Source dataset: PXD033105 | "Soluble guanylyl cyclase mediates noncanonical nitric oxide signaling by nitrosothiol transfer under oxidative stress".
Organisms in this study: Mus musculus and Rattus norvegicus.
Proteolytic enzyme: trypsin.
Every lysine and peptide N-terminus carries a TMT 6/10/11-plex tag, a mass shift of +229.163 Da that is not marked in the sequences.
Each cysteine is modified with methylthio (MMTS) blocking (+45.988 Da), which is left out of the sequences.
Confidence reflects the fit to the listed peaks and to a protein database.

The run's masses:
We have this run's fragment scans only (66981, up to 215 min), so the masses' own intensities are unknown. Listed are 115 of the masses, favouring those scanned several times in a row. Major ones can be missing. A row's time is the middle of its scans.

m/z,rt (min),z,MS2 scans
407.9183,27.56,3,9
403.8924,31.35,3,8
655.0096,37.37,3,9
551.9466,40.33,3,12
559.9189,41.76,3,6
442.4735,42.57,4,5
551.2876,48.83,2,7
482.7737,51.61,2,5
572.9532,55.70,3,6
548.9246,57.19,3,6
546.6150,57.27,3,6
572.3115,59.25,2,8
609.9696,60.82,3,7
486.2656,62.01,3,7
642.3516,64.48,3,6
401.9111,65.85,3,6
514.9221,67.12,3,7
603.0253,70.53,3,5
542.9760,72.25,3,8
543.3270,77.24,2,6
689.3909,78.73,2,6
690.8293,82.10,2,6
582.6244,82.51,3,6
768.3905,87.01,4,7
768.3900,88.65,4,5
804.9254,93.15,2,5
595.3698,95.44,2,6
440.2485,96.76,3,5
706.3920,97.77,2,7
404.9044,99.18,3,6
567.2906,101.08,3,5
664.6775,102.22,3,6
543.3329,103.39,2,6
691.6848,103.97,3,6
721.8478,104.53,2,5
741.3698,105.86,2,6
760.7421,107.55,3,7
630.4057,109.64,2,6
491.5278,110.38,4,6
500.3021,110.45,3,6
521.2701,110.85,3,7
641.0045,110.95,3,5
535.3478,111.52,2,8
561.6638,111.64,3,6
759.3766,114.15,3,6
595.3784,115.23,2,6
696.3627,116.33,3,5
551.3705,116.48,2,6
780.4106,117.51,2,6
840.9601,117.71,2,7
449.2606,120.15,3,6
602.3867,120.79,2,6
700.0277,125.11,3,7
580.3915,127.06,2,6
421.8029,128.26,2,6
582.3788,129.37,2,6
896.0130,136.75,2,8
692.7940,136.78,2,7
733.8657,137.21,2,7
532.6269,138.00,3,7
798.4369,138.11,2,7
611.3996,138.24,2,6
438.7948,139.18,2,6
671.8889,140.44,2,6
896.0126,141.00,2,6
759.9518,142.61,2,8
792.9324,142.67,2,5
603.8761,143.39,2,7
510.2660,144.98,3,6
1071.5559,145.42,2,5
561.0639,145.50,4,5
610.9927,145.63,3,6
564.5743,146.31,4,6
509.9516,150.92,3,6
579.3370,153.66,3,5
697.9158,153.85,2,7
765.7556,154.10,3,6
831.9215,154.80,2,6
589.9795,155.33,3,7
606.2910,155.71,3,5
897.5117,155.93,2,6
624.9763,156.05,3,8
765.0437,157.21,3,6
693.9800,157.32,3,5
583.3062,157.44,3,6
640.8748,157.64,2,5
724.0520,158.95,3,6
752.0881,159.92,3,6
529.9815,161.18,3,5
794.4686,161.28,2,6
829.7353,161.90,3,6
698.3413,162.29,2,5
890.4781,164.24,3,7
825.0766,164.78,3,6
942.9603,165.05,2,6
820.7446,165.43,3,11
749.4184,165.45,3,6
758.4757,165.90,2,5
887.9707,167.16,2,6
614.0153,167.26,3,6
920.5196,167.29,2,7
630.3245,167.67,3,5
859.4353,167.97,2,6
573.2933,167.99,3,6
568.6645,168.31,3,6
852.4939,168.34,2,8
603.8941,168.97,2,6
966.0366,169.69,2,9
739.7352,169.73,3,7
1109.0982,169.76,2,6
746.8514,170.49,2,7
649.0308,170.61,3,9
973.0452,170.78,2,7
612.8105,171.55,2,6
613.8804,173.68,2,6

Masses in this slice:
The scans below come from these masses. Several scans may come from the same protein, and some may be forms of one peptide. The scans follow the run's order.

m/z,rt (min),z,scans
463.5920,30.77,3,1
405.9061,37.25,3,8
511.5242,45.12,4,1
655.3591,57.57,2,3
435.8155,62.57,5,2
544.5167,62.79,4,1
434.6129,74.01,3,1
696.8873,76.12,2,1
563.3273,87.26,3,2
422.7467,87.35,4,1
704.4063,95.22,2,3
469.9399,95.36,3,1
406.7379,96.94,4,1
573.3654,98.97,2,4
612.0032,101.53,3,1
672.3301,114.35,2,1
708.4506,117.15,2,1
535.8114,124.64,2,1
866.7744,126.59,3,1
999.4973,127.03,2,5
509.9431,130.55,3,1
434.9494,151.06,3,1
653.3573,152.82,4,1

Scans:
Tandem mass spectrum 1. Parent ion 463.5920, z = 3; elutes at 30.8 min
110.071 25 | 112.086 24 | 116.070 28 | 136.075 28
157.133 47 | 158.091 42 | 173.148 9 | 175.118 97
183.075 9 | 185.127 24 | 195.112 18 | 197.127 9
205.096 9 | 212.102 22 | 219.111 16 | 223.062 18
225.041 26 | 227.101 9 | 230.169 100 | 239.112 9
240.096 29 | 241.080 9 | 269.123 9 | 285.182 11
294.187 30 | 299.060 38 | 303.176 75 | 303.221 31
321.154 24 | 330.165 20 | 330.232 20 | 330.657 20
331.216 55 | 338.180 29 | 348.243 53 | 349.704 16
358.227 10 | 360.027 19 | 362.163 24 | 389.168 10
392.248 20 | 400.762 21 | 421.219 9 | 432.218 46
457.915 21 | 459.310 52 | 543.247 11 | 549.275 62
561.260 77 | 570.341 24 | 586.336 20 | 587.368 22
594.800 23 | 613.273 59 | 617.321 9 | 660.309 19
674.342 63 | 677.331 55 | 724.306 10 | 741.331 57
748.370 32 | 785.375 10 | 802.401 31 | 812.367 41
Interpretation: unidentified

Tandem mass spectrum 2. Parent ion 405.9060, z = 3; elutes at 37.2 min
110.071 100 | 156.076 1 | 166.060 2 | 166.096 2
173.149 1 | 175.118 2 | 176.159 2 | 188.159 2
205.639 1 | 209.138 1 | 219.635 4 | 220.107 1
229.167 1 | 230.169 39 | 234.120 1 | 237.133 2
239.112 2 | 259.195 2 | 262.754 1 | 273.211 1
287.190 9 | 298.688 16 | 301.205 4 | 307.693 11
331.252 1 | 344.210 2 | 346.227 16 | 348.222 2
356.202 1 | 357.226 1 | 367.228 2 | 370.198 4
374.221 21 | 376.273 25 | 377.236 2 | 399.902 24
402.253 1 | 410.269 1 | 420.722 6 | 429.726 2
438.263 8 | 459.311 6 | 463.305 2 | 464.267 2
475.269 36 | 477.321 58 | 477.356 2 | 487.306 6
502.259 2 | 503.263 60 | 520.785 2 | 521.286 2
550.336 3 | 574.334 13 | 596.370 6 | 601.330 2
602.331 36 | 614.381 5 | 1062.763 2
Interpretation: GSEVHTK
Estimated confidence: 99%
Peaks accounted for: 110.071 imm(H), 209.138 int. VH-CO, 230.169 cleaved tag, 237.133 int. VH, 239.112 int. HT, 259.195 a(1), 287.190 b(1), 298.688 y(3)-H2O++, 307.693 y(3)++, 346.227 a(2), 348.222 y(4)-H2O++, 357.226 y(4)++, 370.198 b(5)++, 374.221 b(2), 376.273 y(1), 399.902 precursor-H2O+++, 420.722 b(6)++, 459.311 y(2)-H2O, 475.269 a(3), 477.321 y(2), 503.263 b(3), 574.334 a(4), 596.370 y(3)-H2O, 602.331 b(4), 614.381 y(3)

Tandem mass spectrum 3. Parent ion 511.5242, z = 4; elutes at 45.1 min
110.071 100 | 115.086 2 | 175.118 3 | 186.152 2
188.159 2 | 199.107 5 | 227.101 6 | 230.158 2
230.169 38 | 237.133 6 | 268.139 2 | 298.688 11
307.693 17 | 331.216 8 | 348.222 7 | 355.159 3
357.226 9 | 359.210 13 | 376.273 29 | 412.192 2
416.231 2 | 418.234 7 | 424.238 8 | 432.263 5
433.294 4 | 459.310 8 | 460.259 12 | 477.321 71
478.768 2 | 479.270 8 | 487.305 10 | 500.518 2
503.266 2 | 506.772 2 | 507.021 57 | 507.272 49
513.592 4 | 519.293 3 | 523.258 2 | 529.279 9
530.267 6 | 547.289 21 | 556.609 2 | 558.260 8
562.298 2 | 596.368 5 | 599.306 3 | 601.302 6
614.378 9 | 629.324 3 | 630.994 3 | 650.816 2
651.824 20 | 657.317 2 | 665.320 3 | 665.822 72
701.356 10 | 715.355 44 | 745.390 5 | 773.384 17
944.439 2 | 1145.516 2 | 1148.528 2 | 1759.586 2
Compared with scan 2, this peptide measures about 827.37 Da heavier. The peaks in common include that scan's y(1), y(2), y(3), y(3)++ and y(4)++.
Interpretation: ETSPEQRGSEVHTK
Estimated confidence: 99%
Peaks accounted for: 110.071 imm(H), 199.107 int. PE-CO, 227.101 int. PE, 230.158 y(2)-H2O++, 230.169 cleaved tag, 237.133 int. VH, 298.688 y(3)-H2O++, 307.693 y(3)++, 331.216 a(1), 348.222 y(4)-H2O++, 355.159 int. PEQ, 357.226 y(4)++, 359.210 b(1), 376.273 y(1), 424.238 y(9)+++, 432.263 a(2), 459.310 y(2)-H2O, 460.259 b(2), 477.321 y(2), 507.021 precursor-H2O++++, 507.272 precursor-NH3++++, 519.293 a(3), 529.279 b(7)++, 547.289 b(3), 556.609 b(13)+++, 562.298 y(13)+++, 596.368 y(3)-H2O, 601.302 b(9)++, 614.378 y(3), 665.822 b(10)++, 715.355 b(11)++, 745.390 a(5), 773.384 b(5)

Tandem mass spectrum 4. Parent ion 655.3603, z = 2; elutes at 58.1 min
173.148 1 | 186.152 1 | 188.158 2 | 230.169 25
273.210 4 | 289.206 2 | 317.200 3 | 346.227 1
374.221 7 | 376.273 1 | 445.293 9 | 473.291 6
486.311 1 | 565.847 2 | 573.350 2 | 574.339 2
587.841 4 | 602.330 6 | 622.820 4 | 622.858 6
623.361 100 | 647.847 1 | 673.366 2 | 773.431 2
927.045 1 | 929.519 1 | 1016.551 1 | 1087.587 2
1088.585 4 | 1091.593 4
Interpretation: SGVEAM[+15.9949]NK
Estimated confidence: 99%
Peaks accounted for: 230.169 cleaved tag, 289.206 a(1), 317.200 b(1), 346.227 a(2), 374.221 b(2), 376.273 y(1), 445.293 a(3), 473.291 b(3), 573.350 y(3)-CH4SO, 574.339 a(4), 602.330 b(4), 623.361 precursor-CH4SO++, 673.366 b(5), 773.431 y(5)-CH4SO, 929.519 y(7)-CH4SO

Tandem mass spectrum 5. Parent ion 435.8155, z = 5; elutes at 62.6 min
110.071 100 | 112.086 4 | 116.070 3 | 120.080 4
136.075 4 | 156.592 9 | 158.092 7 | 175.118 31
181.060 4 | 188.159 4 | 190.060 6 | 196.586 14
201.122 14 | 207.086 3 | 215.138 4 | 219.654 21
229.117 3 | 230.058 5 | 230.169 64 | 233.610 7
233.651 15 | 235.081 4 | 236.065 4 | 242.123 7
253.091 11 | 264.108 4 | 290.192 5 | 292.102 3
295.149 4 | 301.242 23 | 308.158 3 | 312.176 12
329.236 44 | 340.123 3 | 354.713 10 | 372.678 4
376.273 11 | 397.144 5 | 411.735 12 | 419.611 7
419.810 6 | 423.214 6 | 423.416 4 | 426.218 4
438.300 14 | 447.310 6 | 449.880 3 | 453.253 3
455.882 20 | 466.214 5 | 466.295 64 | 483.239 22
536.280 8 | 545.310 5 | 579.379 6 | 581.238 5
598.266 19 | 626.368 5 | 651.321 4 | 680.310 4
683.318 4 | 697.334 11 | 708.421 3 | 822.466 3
Interpretation: VHLENM[+15.9949]GSHDIVDGNHR
Estimated confidence: 99%
Peaks accounted for: 110.071 imm(H), 112.086 imm(R-NH3), 156.592 y(2)++, 158.092 y(1)-NH3, 175.118 y(1), 201.122 int. DI-CO, 229.117 int. DI, 230.169 cleaved tag, 233.610 y(4)-NH3++, 233.651 b(2)++, 242.123 y(4)++, 253.091 int. HD, 290.192 b(3)++, 295.149 y(2)-NH3, 301.242 a(1), 312.176 y(2), 329.236 b(1), 340.123 int. SHD, 354.713 b(4)++, 397.144 int. GSHD, 411.735 b(5)++, 426.218 y(3), 438.300 a(2), 455.882 b(10)+++, 466.214 y(4)-NH3, 466.295 b(2), 483.239 y(4), 579.379 b(3), 581.238 y(5)-NH3, 598.266 y(5), 680.310 y(6)-NH3, 683.318 b(10)++, 697.334 y(6), 708.421 b(4), 822.466 b(5)

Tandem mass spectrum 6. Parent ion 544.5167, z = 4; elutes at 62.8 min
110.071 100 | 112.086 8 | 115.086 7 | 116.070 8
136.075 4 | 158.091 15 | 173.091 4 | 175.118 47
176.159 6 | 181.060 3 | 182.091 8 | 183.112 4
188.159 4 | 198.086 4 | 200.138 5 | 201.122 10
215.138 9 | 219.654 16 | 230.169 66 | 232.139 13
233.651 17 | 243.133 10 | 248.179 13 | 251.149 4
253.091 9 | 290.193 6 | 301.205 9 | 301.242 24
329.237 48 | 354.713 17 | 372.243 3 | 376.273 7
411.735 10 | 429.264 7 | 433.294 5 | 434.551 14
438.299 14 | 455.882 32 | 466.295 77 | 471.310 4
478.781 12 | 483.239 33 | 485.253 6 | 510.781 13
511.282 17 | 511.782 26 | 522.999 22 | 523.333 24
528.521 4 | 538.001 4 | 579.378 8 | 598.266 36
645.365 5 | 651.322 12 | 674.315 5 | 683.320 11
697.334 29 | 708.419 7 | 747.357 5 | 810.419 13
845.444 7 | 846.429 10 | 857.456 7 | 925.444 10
The same neutral mass as scan 5, in a different charge state and at about the same time. Shared peaks include scan 5's b(4)++, b(5)++, b(10)++, b(10)+++, y(1), y(4), y(5) and y(6).
Interpretation: VHLENM[+15.9949]GSHDIVDGNHR
Estimated confidence: 99%
Peaks accounted for: 110.071 imm(H), 112.086 imm(R-NH3), 158.091 y(1)-NH3, 175.118 y(1), 215.138 int. LE-CO, 230.169 cleaved tag, 233.651 b(2)++, 243.133 int. LE, 251.149 int. HL, 253.091 int. HD, 290.193 b(3)++, 301.242 a(1), 329.237 b(1), 354.713 b(4)++, 411.735 b(5)++, 438.299 a(2), 455.882 b(10)+++, 466.295 b(2), 483.239 y(4), 485.253 b(6)++, 579.378 b(3), 598.266 y(5), 674.315 b(10)-H2O++, 683.320 b(10)++, 697.334 y(6), 708.419 b(4), 810.419 y(7), 925.444 y(8)

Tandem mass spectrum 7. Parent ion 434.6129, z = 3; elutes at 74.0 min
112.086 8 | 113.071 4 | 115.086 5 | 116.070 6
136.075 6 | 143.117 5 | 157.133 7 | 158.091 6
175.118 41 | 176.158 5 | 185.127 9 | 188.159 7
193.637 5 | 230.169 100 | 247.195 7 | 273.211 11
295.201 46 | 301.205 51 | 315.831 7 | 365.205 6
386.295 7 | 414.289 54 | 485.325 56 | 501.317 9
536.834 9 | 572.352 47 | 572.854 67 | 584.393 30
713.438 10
Interpretation: ALAVEGKR
Estimated confidence: 99%
Peaks accounted for: 112.086 imm(R-NH3), 157.133 int. LA-CO, 158.091 y(1)-NH3, 175.118 y(1), 185.127 int. LA, 230.169 cleaved tag, 273.211 a(1), 295.201 y(3)++, 301.205 b(1), 386.295 a(2), 414.289 b(2), 485.325 b(3), 501.317 y(7)++, 584.393 b(4), 713.438 b(5)

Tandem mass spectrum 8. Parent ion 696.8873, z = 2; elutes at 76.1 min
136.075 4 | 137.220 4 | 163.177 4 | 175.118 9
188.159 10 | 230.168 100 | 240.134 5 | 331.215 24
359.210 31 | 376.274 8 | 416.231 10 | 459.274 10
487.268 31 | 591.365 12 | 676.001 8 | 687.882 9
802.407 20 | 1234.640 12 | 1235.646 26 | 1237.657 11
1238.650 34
Interpretation: EGAISDNTK
Estimated confidence: 70%
Peaks accounted for: 230.168 cleaved tag, 331.215 a(1), 359.210 b(1), 376.274 y(1), 416.231 b(2), 459.274 a(3), 487.268 b(3), 591.365 y(3), 687.882 precursor-H2O++, 802.407 b(6)

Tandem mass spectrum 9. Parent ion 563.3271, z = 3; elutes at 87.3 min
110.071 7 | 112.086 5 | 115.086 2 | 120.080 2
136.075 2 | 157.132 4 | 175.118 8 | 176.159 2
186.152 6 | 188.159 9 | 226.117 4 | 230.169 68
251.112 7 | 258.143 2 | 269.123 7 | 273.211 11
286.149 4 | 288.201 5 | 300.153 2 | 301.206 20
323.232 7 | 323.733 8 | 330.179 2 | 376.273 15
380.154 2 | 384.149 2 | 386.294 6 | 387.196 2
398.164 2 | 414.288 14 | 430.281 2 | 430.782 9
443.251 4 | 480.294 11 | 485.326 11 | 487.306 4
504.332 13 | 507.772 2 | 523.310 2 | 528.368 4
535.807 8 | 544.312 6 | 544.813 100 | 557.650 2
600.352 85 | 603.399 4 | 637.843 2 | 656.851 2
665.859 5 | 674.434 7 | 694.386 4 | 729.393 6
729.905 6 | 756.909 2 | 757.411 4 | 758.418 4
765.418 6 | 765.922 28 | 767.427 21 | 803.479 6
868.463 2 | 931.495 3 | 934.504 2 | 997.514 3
Interpretation: ALADEREAVQK
Estimated confidence: 99%
Peaks accounted for: 112.086 imm(R-NH3), 230.169 cleaved tag, 273.211 a(1), 286.149 int. ER, 300.153 int. LAD, 301.206 b(1), 376.273 y(1), 386.294 a(2), 414.288 b(2), 443.251 b(6)++, 480.294 y(6)++, 485.326 b(3), 487.306 y(2)-NH3, 504.332 y(2), 507.772 b(7)++, 535.807 y(7)-H2O++, 544.813 y(7)++, 557.650 precursor-NH3+++, 600.352 b(4), 603.399 y(3), 637.843 y(9)++, 656.851 b(10)++, 674.434 y(4), 694.386 y(10)++, 729.393 b(5), 803.479 y(5), 868.463 b(6)-NH3, 997.514 b(7)-NH3

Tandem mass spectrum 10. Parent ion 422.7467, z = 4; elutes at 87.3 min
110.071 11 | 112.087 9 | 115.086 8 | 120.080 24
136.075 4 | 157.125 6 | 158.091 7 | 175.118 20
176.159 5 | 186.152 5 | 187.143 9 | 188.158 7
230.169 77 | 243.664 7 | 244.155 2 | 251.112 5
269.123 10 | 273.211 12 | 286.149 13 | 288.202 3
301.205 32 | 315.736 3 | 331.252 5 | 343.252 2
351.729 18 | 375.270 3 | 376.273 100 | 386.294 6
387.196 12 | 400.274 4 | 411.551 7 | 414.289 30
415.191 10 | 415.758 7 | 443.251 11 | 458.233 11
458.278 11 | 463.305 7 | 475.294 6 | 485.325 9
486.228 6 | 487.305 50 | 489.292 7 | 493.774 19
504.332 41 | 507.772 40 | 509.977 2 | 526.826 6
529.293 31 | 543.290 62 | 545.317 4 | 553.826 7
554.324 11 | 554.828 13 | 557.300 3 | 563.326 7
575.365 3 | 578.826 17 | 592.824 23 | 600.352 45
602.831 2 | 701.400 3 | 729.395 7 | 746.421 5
The same neutral mass as scan 9, in a different charge state and at about the same time. The peaks in common include scan 9's b(2), b(3), b(4), b(5), b(6)++, b(7)++, y(1) and y(2).
Interpretation: ALADEREAVQK
Estimated confidence: 99%
Peaks accounted for: 112.087 imm(R-NH3), 230.169 cleaved tag, 244.155 y(2)-NH3++, 273.211 a(1), 286.149 int. ER, 301.205 b(1), 376.273 y(1), 386.294 a(2), 414.289 b(2), 415.191 int. ERE, 443.251 b(6)++, 485.325 b(3), 486.228 int. EREA, 487.305 y(2)-NH3, 504.332 y(2), 507.772 b(7)++, 543.290 b(8)++, 563.326 precursor+++, 592.824 b(9)++, 600.352 b(4), 701.400 a(5), 729.395 b(5)

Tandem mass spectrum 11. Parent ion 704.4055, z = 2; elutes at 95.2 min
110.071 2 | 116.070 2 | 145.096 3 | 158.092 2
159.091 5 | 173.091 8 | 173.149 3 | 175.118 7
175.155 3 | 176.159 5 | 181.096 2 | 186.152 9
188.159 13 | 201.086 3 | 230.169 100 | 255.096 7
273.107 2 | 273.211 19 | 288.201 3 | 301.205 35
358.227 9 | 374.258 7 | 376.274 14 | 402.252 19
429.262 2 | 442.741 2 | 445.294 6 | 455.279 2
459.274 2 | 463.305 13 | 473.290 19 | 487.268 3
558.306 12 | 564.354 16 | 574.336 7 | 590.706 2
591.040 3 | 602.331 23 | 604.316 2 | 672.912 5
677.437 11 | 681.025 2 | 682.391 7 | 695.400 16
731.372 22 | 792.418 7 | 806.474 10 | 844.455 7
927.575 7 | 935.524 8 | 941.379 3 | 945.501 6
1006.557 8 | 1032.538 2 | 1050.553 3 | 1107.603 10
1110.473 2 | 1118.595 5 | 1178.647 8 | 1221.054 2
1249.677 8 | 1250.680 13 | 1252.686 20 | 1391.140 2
Interpretation: ATAEEITSK
Estimated confidence: 99%
Peaks accounted for: 145.096 int. TA-CO, 173.091 int. TA, 201.086 int. AE, 230.169 cleaved tag, 273.211 a(1), 301.205 b(1), 374.258 a(2), 376.274 y(1), 402.252 b(2), 445.294 a(3), 455.279 b(3)-H2O, 463.305 y(2), 473.290 b(3), 564.354 y(3), 574.336 a(4), 602.331 b(4), 677.437 y(4), 695.400 precursor-H2O++, 731.372 b(5), 806.474 y(5), 844.455 b(6), 935.524 y(6), 945.501 b(7), 1006.557 y(7), 1032.538 b(8), 1107.603 y(8)

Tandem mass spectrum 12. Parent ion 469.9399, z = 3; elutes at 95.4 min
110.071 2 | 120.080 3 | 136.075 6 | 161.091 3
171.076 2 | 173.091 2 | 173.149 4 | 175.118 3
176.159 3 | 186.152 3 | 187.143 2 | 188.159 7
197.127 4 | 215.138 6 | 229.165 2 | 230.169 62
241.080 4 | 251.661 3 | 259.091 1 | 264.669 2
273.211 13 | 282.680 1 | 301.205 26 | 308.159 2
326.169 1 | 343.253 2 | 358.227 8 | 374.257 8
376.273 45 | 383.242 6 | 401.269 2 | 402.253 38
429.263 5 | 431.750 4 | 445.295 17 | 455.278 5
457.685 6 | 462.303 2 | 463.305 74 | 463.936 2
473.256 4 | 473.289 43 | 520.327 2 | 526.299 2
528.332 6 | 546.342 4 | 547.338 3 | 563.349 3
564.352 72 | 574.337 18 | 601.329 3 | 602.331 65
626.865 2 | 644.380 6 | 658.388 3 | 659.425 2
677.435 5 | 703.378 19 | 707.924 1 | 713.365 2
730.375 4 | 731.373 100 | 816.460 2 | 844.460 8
Same neutral mass as scan 11, in a different charge state and at about the same time. The peaks in common include scan 11's b(3), b(4), b(5), b(6), y(1), y(2), y(3) and y(4).
Interpretation: ATAEEITSK
Estimated confidence: 99%
Peaks accounted for: 173.091 int. TA, 187.143 int. IT-CO, 197.127 int. IT-H2O, 215.138 int. IT, 230.169 cleaved tag, 241.080 int. EE-H2O, 259.091 int. EE, 273.211 a(1), 282.680 y(3)++, 301.205 b(1), 374.257 a(2), 376.273 y(1), 402.253 b(2), 445.295 a(3), 455.278 b(3)-H2O, 463.305 y(2), 463.936 precursor-H2O+++, 473.289 b(3), 546.342 y(3)-H2O, 564.352 y(3), 574.337 a(4), 602.331 b(4), 659.425 y(4)-H2O, 677.435 y(4), 703.378 a(5), 713.365 b(5)-H2O, 731.373 b(5), 816.460 a(6), 844.460 b(6)

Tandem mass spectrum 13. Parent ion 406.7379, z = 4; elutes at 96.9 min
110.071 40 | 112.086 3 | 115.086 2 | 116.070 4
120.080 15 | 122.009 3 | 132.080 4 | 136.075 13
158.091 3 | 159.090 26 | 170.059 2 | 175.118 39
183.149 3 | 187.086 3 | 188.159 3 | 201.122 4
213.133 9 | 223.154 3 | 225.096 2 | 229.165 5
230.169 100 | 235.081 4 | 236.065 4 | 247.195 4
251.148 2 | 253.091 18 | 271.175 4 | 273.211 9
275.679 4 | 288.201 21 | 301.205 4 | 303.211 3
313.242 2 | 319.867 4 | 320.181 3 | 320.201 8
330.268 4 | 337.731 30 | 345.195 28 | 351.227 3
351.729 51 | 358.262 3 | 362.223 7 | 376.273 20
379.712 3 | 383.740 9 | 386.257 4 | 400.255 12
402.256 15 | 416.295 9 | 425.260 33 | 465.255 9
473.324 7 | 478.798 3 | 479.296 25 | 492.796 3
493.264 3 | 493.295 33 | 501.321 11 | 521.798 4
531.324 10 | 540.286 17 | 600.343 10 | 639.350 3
Interpretation: DKPWVDHLR
Estimated confidence: 99%
Peaks accounted for: 110.071 imm(H), 112.086 imm(R-NH3), 158.091 y(1)-NH3, 159.090 imm(W), 175.118 y(1), 213.133 y(3)++, 223.154 int. HL-CO, 225.096 int. DH-CO, 230.169 cleaved tag, 251.148 int. HL, 253.091 int. DH, 271.175 y(2)-NH3, 288.201 y(2), 320.181 y(5)++, 345.195 b(1), 351.729 b(2)++, 400.255 b(3)++, 425.260 y(3), 493.295 b(4)++, 540.286 y(4), 600.343 b(6)++, 639.350 y(5)

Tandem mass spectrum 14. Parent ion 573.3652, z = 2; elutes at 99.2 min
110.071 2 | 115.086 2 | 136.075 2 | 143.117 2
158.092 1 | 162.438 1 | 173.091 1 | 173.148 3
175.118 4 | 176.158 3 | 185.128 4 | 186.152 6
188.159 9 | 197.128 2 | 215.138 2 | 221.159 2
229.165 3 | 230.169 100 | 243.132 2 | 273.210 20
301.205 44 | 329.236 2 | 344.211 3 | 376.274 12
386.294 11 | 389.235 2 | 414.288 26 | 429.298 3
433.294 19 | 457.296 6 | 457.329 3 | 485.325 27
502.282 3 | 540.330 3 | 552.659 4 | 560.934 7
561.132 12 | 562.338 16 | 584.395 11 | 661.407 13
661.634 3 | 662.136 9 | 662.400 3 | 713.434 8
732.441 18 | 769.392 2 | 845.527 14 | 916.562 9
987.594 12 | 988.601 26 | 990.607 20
Against scan 7, the neutral mass is about 156.10 Da lighter. Shared peaks include scan 7's b(1), b(2), b(3), b(4) and b(5).
Interpretation: ALAVEGK
Estimated confidence: 99%
Peaks accounted for: 185.128 int. LA, 230.169 cleaved tag, 273.210 a(1), 301.205 b(1), 376.274 y(1), 386.294 a(2), 414.288 b(2), 433.294 y(2), 457.329 a(3), 485.325 b(3), 562.338 y(3), 584.395 b(4), 661.407 y(4), 713.434 b(5), 732.441 y(5), 845.527 y(6)

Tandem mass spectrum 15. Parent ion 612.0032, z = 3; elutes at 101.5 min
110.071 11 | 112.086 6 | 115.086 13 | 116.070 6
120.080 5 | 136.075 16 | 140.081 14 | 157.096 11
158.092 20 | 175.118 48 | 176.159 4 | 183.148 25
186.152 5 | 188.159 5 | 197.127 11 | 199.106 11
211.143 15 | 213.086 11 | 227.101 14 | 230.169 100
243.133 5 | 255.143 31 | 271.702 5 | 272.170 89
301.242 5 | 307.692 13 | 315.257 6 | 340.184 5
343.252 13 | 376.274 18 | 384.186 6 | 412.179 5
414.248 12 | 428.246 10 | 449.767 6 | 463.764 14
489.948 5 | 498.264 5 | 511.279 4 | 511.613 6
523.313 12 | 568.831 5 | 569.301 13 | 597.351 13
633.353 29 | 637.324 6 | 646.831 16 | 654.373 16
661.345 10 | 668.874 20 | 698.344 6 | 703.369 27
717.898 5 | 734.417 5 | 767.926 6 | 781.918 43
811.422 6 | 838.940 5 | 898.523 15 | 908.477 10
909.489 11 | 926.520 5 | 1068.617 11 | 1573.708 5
Interpretation: LRDGPSAPLEAPEPR
Estimated confidence: 99%
Peaks accounted for: 112.086 imm(R-NH3), 158.092 y(1)-NH3, 175.118 y(1), 183.148 int. PL-CO, 199.106 int. PE-CO, 211.143 int. PL, 227.101 int. PE, 230.169 cleaved tag, 243.133 int. LE, 255.143 y(2)-NH3, 272.170 y(2), 307.692 b(3)++, 315.257 a(1), 340.184 int. PLE, 343.252 b(1), 384.186 y(3)-NH3, 428.246 b(6)++, 463.764 b(7)++, 498.264 y(4), 568.831 b(9)++, 569.301 y(5), 597.351 b(3)-NH3, 633.353 b(10)++, 654.373 b(4)-NH3, 668.874 b(11)++, 698.344 y(6), 781.918 b(13)++, 811.422 y(7), 898.523 a(7), 908.477 y(8), 909.489 b(7)-NH3, 926.520 b(7)

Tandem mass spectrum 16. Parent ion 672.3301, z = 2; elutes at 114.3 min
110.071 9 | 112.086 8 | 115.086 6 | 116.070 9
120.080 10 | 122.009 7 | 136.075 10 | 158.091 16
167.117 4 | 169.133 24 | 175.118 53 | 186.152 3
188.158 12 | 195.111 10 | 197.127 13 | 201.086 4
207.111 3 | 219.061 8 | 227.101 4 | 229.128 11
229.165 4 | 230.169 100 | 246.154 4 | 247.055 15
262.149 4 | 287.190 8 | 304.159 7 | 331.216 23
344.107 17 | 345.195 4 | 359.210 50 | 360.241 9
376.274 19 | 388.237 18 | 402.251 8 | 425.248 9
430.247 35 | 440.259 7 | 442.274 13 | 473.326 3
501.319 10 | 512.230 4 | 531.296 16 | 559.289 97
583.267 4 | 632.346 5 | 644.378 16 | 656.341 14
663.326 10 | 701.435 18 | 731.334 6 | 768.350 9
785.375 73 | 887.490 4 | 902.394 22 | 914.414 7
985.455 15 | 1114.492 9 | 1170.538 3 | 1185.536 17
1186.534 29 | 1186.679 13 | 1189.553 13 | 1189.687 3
Interpretation: EAEPPCPVAR
Estimated confidence: 99%
Peaks accounted for: 112.086 imm(R-NH3), 158.091 y(1)-NH3, 167.117 int. PP-CO, 169.133 int. PV-CO, 175.118 y(1), 195.111 int. PP, 197.127 int. PV, 201.086 int. AE, 219.061 int. PC-CO, 227.101 int. EP, 229.128 y(2)-NH3, 230.169 cleaved tag, 246.154 y(2), 247.055 int. PC, 331.216 a(1), 344.107 int. PPC, 359.210 b(1), 402.251 a(2), 425.248 y(4)-NH3, 430.247 b(2), 442.274 y(4), 531.296 a(3), 559.289 b(3), 656.341 b(4), 663.326 precursor-H2O++, 768.350 y(7)-NH3, 785.375 y(7), 902.394 b(6), 914.414 y(8), 985.455 y(9)

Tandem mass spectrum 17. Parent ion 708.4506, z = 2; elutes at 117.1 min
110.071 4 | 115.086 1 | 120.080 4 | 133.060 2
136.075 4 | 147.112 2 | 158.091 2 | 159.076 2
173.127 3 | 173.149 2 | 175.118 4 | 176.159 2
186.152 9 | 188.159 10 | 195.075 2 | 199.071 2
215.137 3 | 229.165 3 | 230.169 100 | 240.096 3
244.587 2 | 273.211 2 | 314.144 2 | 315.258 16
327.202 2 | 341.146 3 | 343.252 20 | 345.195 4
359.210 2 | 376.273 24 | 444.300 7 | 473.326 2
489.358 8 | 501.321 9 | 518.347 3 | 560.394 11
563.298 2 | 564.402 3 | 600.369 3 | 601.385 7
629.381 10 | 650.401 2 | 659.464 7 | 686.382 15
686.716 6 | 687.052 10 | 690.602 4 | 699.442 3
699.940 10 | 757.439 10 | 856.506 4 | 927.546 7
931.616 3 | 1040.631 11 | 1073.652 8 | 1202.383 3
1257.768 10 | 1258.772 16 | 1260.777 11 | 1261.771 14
Interpretation: LTGQQVAIK
Estimated confidence: 99%
Peaks accounted for: 230.169 cleaved tag, 314.144 int. GQQ, 315.258 a(1), 343.252 b(1), 376.273 y(1), 444.300 b(2), 473.326 a(3), 489.358 y(2), 501.321 b(3), 560.394 y(3), 601.385 a(4), 629.381 b(4), 659.464 y(4), 699.442 precursor-H2O++, 699.940 precursor-NH3++, 757.439 b(5), 856.506 b(6), 927.546 b(7), 1040.631 b(8), 1073.652 y(8)

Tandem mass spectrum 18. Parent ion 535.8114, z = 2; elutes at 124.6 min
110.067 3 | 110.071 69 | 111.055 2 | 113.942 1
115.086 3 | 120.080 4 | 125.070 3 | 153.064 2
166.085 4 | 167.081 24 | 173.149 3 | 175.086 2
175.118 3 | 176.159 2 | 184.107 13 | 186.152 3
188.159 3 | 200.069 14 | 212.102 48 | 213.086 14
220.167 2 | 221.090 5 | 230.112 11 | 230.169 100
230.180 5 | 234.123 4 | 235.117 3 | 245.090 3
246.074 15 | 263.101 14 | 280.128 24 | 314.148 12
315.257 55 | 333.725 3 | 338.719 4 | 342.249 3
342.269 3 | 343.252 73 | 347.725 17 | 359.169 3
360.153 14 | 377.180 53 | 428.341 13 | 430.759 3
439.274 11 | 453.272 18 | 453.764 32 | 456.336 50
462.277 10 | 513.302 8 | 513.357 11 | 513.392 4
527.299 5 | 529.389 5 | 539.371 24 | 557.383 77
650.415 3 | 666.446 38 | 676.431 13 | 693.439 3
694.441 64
Interpretation: LLTHDSR
Estimated confidence: 30%
Alternatives: LLHTDSR 15%; LIHTDSR 15%
Fragments explained for the first candidate: 110.071 imm(H), 175.118 y(1), 230.169 cleaved tag, 315.257 a(1), 338.719 b(4)-H2O++, 343.252 b(1), 347.725 b(4)++, 359.169 y(3)-H2O, 360.153 y(3)-NH3, 377.180 y(3), 428.341 a(2), 456.336 b(2), 527.299 precursor-NH3++, 529.389 a(3), 539.371 b(3)-H2O, 557.383 b(3), 666.446 a(4), 676.431 b(4)-H2O, 694.441 b(4)

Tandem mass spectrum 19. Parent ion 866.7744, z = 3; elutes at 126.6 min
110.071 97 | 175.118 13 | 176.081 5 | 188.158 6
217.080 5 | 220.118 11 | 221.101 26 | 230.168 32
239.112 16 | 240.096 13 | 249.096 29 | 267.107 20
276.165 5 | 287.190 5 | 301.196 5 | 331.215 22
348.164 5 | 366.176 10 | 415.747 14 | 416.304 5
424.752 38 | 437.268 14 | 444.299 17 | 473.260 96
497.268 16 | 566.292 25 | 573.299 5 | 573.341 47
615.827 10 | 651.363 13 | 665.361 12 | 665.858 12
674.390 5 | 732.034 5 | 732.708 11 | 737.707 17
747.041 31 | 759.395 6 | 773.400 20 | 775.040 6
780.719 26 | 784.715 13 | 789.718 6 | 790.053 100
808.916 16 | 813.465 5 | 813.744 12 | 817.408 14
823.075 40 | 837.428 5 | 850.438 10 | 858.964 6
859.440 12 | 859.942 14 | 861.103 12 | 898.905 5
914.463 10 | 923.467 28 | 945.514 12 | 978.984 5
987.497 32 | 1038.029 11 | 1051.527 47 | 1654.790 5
Interpretation: TIETRDGEVVSEATQQQHEVL
Estimated confidence: 99%
Peaks accounted for: 110.071 imm(H), 217.080 int. SE, 230.168 cleaved tag, 239.112 int. HE-CO, 249.096 int. HE-H2O, 267.107 int. HE, 331.215 b(1), 348.164 int. HEV-H2O, 366.176 int. HEV, 415.747 b(5)++, 416.304 a(2), 444.299 b(2), 473.260 b(6)++, 497.268 y(4), 566.292 b(8)++, 573.341 b(3), 615.827 b(9)++, 665.361 b(10)++, 665.858 b(10)++ 13C, 674.390 b(4), 773.400 b(12)++, 808.916 b(13)++, 813.465 b(5)-NH3, 850.438 b(14)-H2O++, 859.440 b(14)++, 859.942 b(14)++ 13C, 861.103 precursor-NH3+++, 914.463 b(15)-H2O++, 923.467 b(15)++, 945.514 b(6), 978.984 b(16)-NH3++, 987.497 b(16)++, 1051.527 b(17)++

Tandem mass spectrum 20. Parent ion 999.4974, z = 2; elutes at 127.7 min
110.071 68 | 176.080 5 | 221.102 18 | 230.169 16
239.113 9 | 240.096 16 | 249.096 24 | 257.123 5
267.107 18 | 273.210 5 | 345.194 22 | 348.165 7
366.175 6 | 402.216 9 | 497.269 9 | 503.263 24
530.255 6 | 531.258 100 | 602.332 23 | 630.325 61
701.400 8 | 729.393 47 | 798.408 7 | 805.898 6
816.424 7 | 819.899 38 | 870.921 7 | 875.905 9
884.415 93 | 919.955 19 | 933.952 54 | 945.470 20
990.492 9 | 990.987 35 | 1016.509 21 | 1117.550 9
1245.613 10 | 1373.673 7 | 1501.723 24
Interpretation: DGEVVSEATQQQHEVL
Estimated confidence: 99%
Peaks accounted for: 110.071 imm(H), 230.169 cleaved tag, 239.113 int. HE-CO, 249.096 int. HE-H2O, 257.123 int. QQ, 267.107 int. HE, 345.194 b(1), 348.165 int. HEV-H2O, 366.175 int. HEV, 402.216 b(2), 497.269 y(4), 503.263 a(3), 531.258 b(3), 602.332 a(4), 630.325 b(4), 701.400 a(5), 729.393 b(5), 798.408 b(6)-H2O, 816.424 b(6), 819.899 b(13)++, 875.905 b(14)-NH3++, 884.415 b(14)++, 933.952 b(15)++, 945.470 b(7), 990.492 precursor-H2O++, 990.987 precursor-NH3++, 1016.509 b(8), 1117.550 b(9), 1245.613 b(10), 1373.673 b(11), 1501.723 b(12)

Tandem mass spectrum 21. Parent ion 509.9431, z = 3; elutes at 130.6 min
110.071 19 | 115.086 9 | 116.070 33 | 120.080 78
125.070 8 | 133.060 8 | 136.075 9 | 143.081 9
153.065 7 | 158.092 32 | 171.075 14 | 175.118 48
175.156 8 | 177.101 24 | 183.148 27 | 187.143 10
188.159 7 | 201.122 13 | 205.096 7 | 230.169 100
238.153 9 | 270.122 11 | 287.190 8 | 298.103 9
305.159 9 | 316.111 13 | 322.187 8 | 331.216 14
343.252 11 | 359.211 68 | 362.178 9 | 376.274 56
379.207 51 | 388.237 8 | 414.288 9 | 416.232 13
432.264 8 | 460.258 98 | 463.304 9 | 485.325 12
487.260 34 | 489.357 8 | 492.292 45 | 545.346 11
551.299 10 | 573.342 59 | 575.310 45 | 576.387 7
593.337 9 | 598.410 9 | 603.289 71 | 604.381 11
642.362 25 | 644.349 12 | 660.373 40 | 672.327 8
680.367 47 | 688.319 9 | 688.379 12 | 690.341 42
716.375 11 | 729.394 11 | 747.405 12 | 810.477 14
Interpretation: ETLSSTSTLGFR
Estimated confidence: 99%
Peaks accounted for: 120.080 imm(F), 158.092 y(1)-NH3, 175.118 y(1), 177.101 int. GF-CO, 201.122 int. LS, 205.096 int. GF, 230.169 cleaved tag, 305.159 y(2)-NH3, 322.187 y(2), 331.216 a(1), 359.211 b(1), 362.178 y(3)-NH3, 379.207 y(3), 432.264 a(2), 460.258 b(2), 492.292 y(4), 545.346 a(3), 573.342 b(3), 593.337 y(5), 642.362 b(4)-H2O, 660.373 b(4), 680.367 y(6), 729.394 b(5)-H2O, 747.405 b(5)

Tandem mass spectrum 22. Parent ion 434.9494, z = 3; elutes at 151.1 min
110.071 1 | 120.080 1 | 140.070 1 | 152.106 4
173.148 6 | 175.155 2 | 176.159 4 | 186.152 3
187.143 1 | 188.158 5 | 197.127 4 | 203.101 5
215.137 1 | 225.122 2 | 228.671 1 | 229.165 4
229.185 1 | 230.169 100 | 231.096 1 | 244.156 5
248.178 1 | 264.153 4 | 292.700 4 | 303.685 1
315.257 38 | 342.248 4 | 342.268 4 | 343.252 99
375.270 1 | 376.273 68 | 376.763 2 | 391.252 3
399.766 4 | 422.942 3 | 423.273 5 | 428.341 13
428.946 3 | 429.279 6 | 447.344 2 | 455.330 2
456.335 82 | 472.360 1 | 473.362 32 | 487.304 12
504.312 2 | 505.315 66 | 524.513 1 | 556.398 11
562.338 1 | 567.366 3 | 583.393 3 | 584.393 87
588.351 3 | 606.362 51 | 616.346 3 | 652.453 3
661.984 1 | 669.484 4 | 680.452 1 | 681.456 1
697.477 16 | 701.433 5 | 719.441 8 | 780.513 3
Interpretation: LLQLTEK
Estimated confidence: 99%
Peaks accounted for: 187.143 int. LT-CO, 197.127 int. LT-H2O, 203.101 int. TE-CO, 215.137 int. LT, 230.169 cleaved tag, 231.096 int. TE, 244.156 y(2)-H2O++, 303.685 y(3)++, 315.257 a(1), 343.252 b(1), 376.273 y(1), 428.341 a(2), 428.946 precursor-H2O+++, 456.335 b(2), 487.304 y(2)-H2O, 505.315 y(2), 556.398 a(3), 567.366 b(3)-NH3, 584.393 b(3), 588.351 y(3)-H2O, 606.362 y(3), 669.484 a(4), 680.452 b(4)-NH3, 697.477 b(4), 701.433 y(4)-H2O, 719.441 y(4), 780.513 b(5)-H2O

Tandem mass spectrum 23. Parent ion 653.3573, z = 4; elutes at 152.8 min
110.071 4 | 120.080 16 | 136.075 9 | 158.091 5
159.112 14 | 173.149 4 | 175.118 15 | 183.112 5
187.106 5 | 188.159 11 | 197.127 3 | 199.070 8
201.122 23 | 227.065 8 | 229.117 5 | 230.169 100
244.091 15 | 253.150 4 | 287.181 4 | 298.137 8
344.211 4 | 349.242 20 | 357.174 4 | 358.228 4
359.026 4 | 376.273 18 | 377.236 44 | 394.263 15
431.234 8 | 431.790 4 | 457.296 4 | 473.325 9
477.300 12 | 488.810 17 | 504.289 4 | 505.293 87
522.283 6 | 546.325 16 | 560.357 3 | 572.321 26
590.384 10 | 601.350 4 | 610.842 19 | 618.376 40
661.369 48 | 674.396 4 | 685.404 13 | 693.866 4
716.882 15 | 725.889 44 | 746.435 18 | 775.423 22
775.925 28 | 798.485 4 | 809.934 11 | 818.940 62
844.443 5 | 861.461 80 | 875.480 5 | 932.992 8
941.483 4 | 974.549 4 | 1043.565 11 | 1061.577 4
Interpretation: FQIQDISVETEDNKEK
Estimated confidence: 99%
Peaks accounted for: 120.080 imm(F), 159.112 int. SV-CO, 183.112 int. IS-H2O, 187.106 int. SV, 201.122 int. IS, 229.117 int. DI, 230.169 cleaved tag, 244.091 int. QD, 349.242 a(1), 357.174 int. IQD, 376.273 y(1), 377.236 b(1), 431.790 y(3)++, 477.300 a(2), 488.810 y(4)++, 505.293 b(2), 546.325 y(5)++, 590.384 a(3), 601.350 b(3)-NH3, 610.842 y(6)++, 618.376 b(3), 661.369 y(7)++, 716.882 y(8)-H2O++, 725.889 y(8)++, 746.435 b(4), 775.423 y(9)++, 775.925 y(9)++ 13C, 809.934 y(10)-H2O++, 818.940 y(10)++, 844.443 b(5)-NH3, 861.461 b(5), 875.480 y(11)++, 932.992 y(12)++, 974.549 b(6), 1043.565 b(7)-H2O, 1061.577 b(7)

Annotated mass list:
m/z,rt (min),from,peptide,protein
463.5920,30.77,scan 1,unassigned,-
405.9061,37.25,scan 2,GSEVHTK,Des
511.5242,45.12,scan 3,ETSPEQRGSEVHTK,Des
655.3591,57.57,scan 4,SGVEAM[+15.9949]NK,Decr1
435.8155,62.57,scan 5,VHLENM[+15.9949]GSHDIVDGNHR,Sptbn1 (or a close relative)
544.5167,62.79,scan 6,VHLENM[+15.9949]GSHDIVDGNHR,Sptbn1 (or a close relative)
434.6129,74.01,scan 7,ALAVEGKR,Sptbn1 (or a close relative)
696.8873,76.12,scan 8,EGAISDNTK (uncertain),"Mapk7, if the peptide is right"
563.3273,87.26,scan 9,ALADEREAVQK,Sptbn1 (or a close relative)
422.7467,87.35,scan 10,ALADEREAVQK,Sptbn1 (or a close relative)
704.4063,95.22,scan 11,ATAEEITSK,Decr1
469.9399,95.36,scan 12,ATAEEITSK,Decr1
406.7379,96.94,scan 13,DKPWVDHLR,Itpkc
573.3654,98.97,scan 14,ALAVEGK,Sptbn1 (or a close relative)
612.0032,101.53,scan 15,LRDGPSAPLEAPEPR,Mapk7
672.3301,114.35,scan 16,EAEPPCPVAR,Ogfr
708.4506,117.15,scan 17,LTGQQVAIK,Mapk7
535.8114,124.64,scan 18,LLTHDSR (only a guess),-
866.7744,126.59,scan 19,TIETRDGEVVSEATQQQHEVL,Des
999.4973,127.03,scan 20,DGEVVSEATQQQHEVL,Des
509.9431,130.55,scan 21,ETLSSTSTLGFR,Itpkc
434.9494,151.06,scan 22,LLQLTEK,Sptbn1
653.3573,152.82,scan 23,FQIQDISVETEDNKEK,Sptbn1 (or a close relative)

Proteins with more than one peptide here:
- Scans 2, 3, 19 and 20: 4 peptides of Desmin (Des, P48675, Rattus norvegicus). These scans cover residues 429-442 and 449-469 of its 469 residues.
- Scans 4, 11 and 12: 2 peptides of 2,4-dienoyl-CoA reductase [(3E)-enoyl-CoA-producing], mitochondrial (Decr1, Q64591, Rattus norvegicus). These scans cover residues 98-106 and 215-222 of its 335 residues.
- Scans 5, 6, 7, 9, 10, 14, 22 and 23: 6 peptides of Spectrin beta chain, non-erythrocytic 1 (Sptbn1, Q62261, Mus musculus). These scans cover residues 47-57, 128-144, 157-172, 282-289 and 1992-1998 of its 2363 residues. 5 of the peptides could also come from a close relative.
- Scans 13 and 21: 2 peptides of Inositol-trisphosphate 3-kinase C (Itpkc, Q80ZG2, Rattus norvegicus). These scans cover residues 187-195 and 537-548 of its 678 residues.
- Scans 15 and 17: 2 peptides of Mitogen-activated protein kinase 7 (Mapk7, P0C865, Rattus norvegicus). These scans cover residues 76-84 and 491-505 of its 806 residues. Scan 8 may belong here too.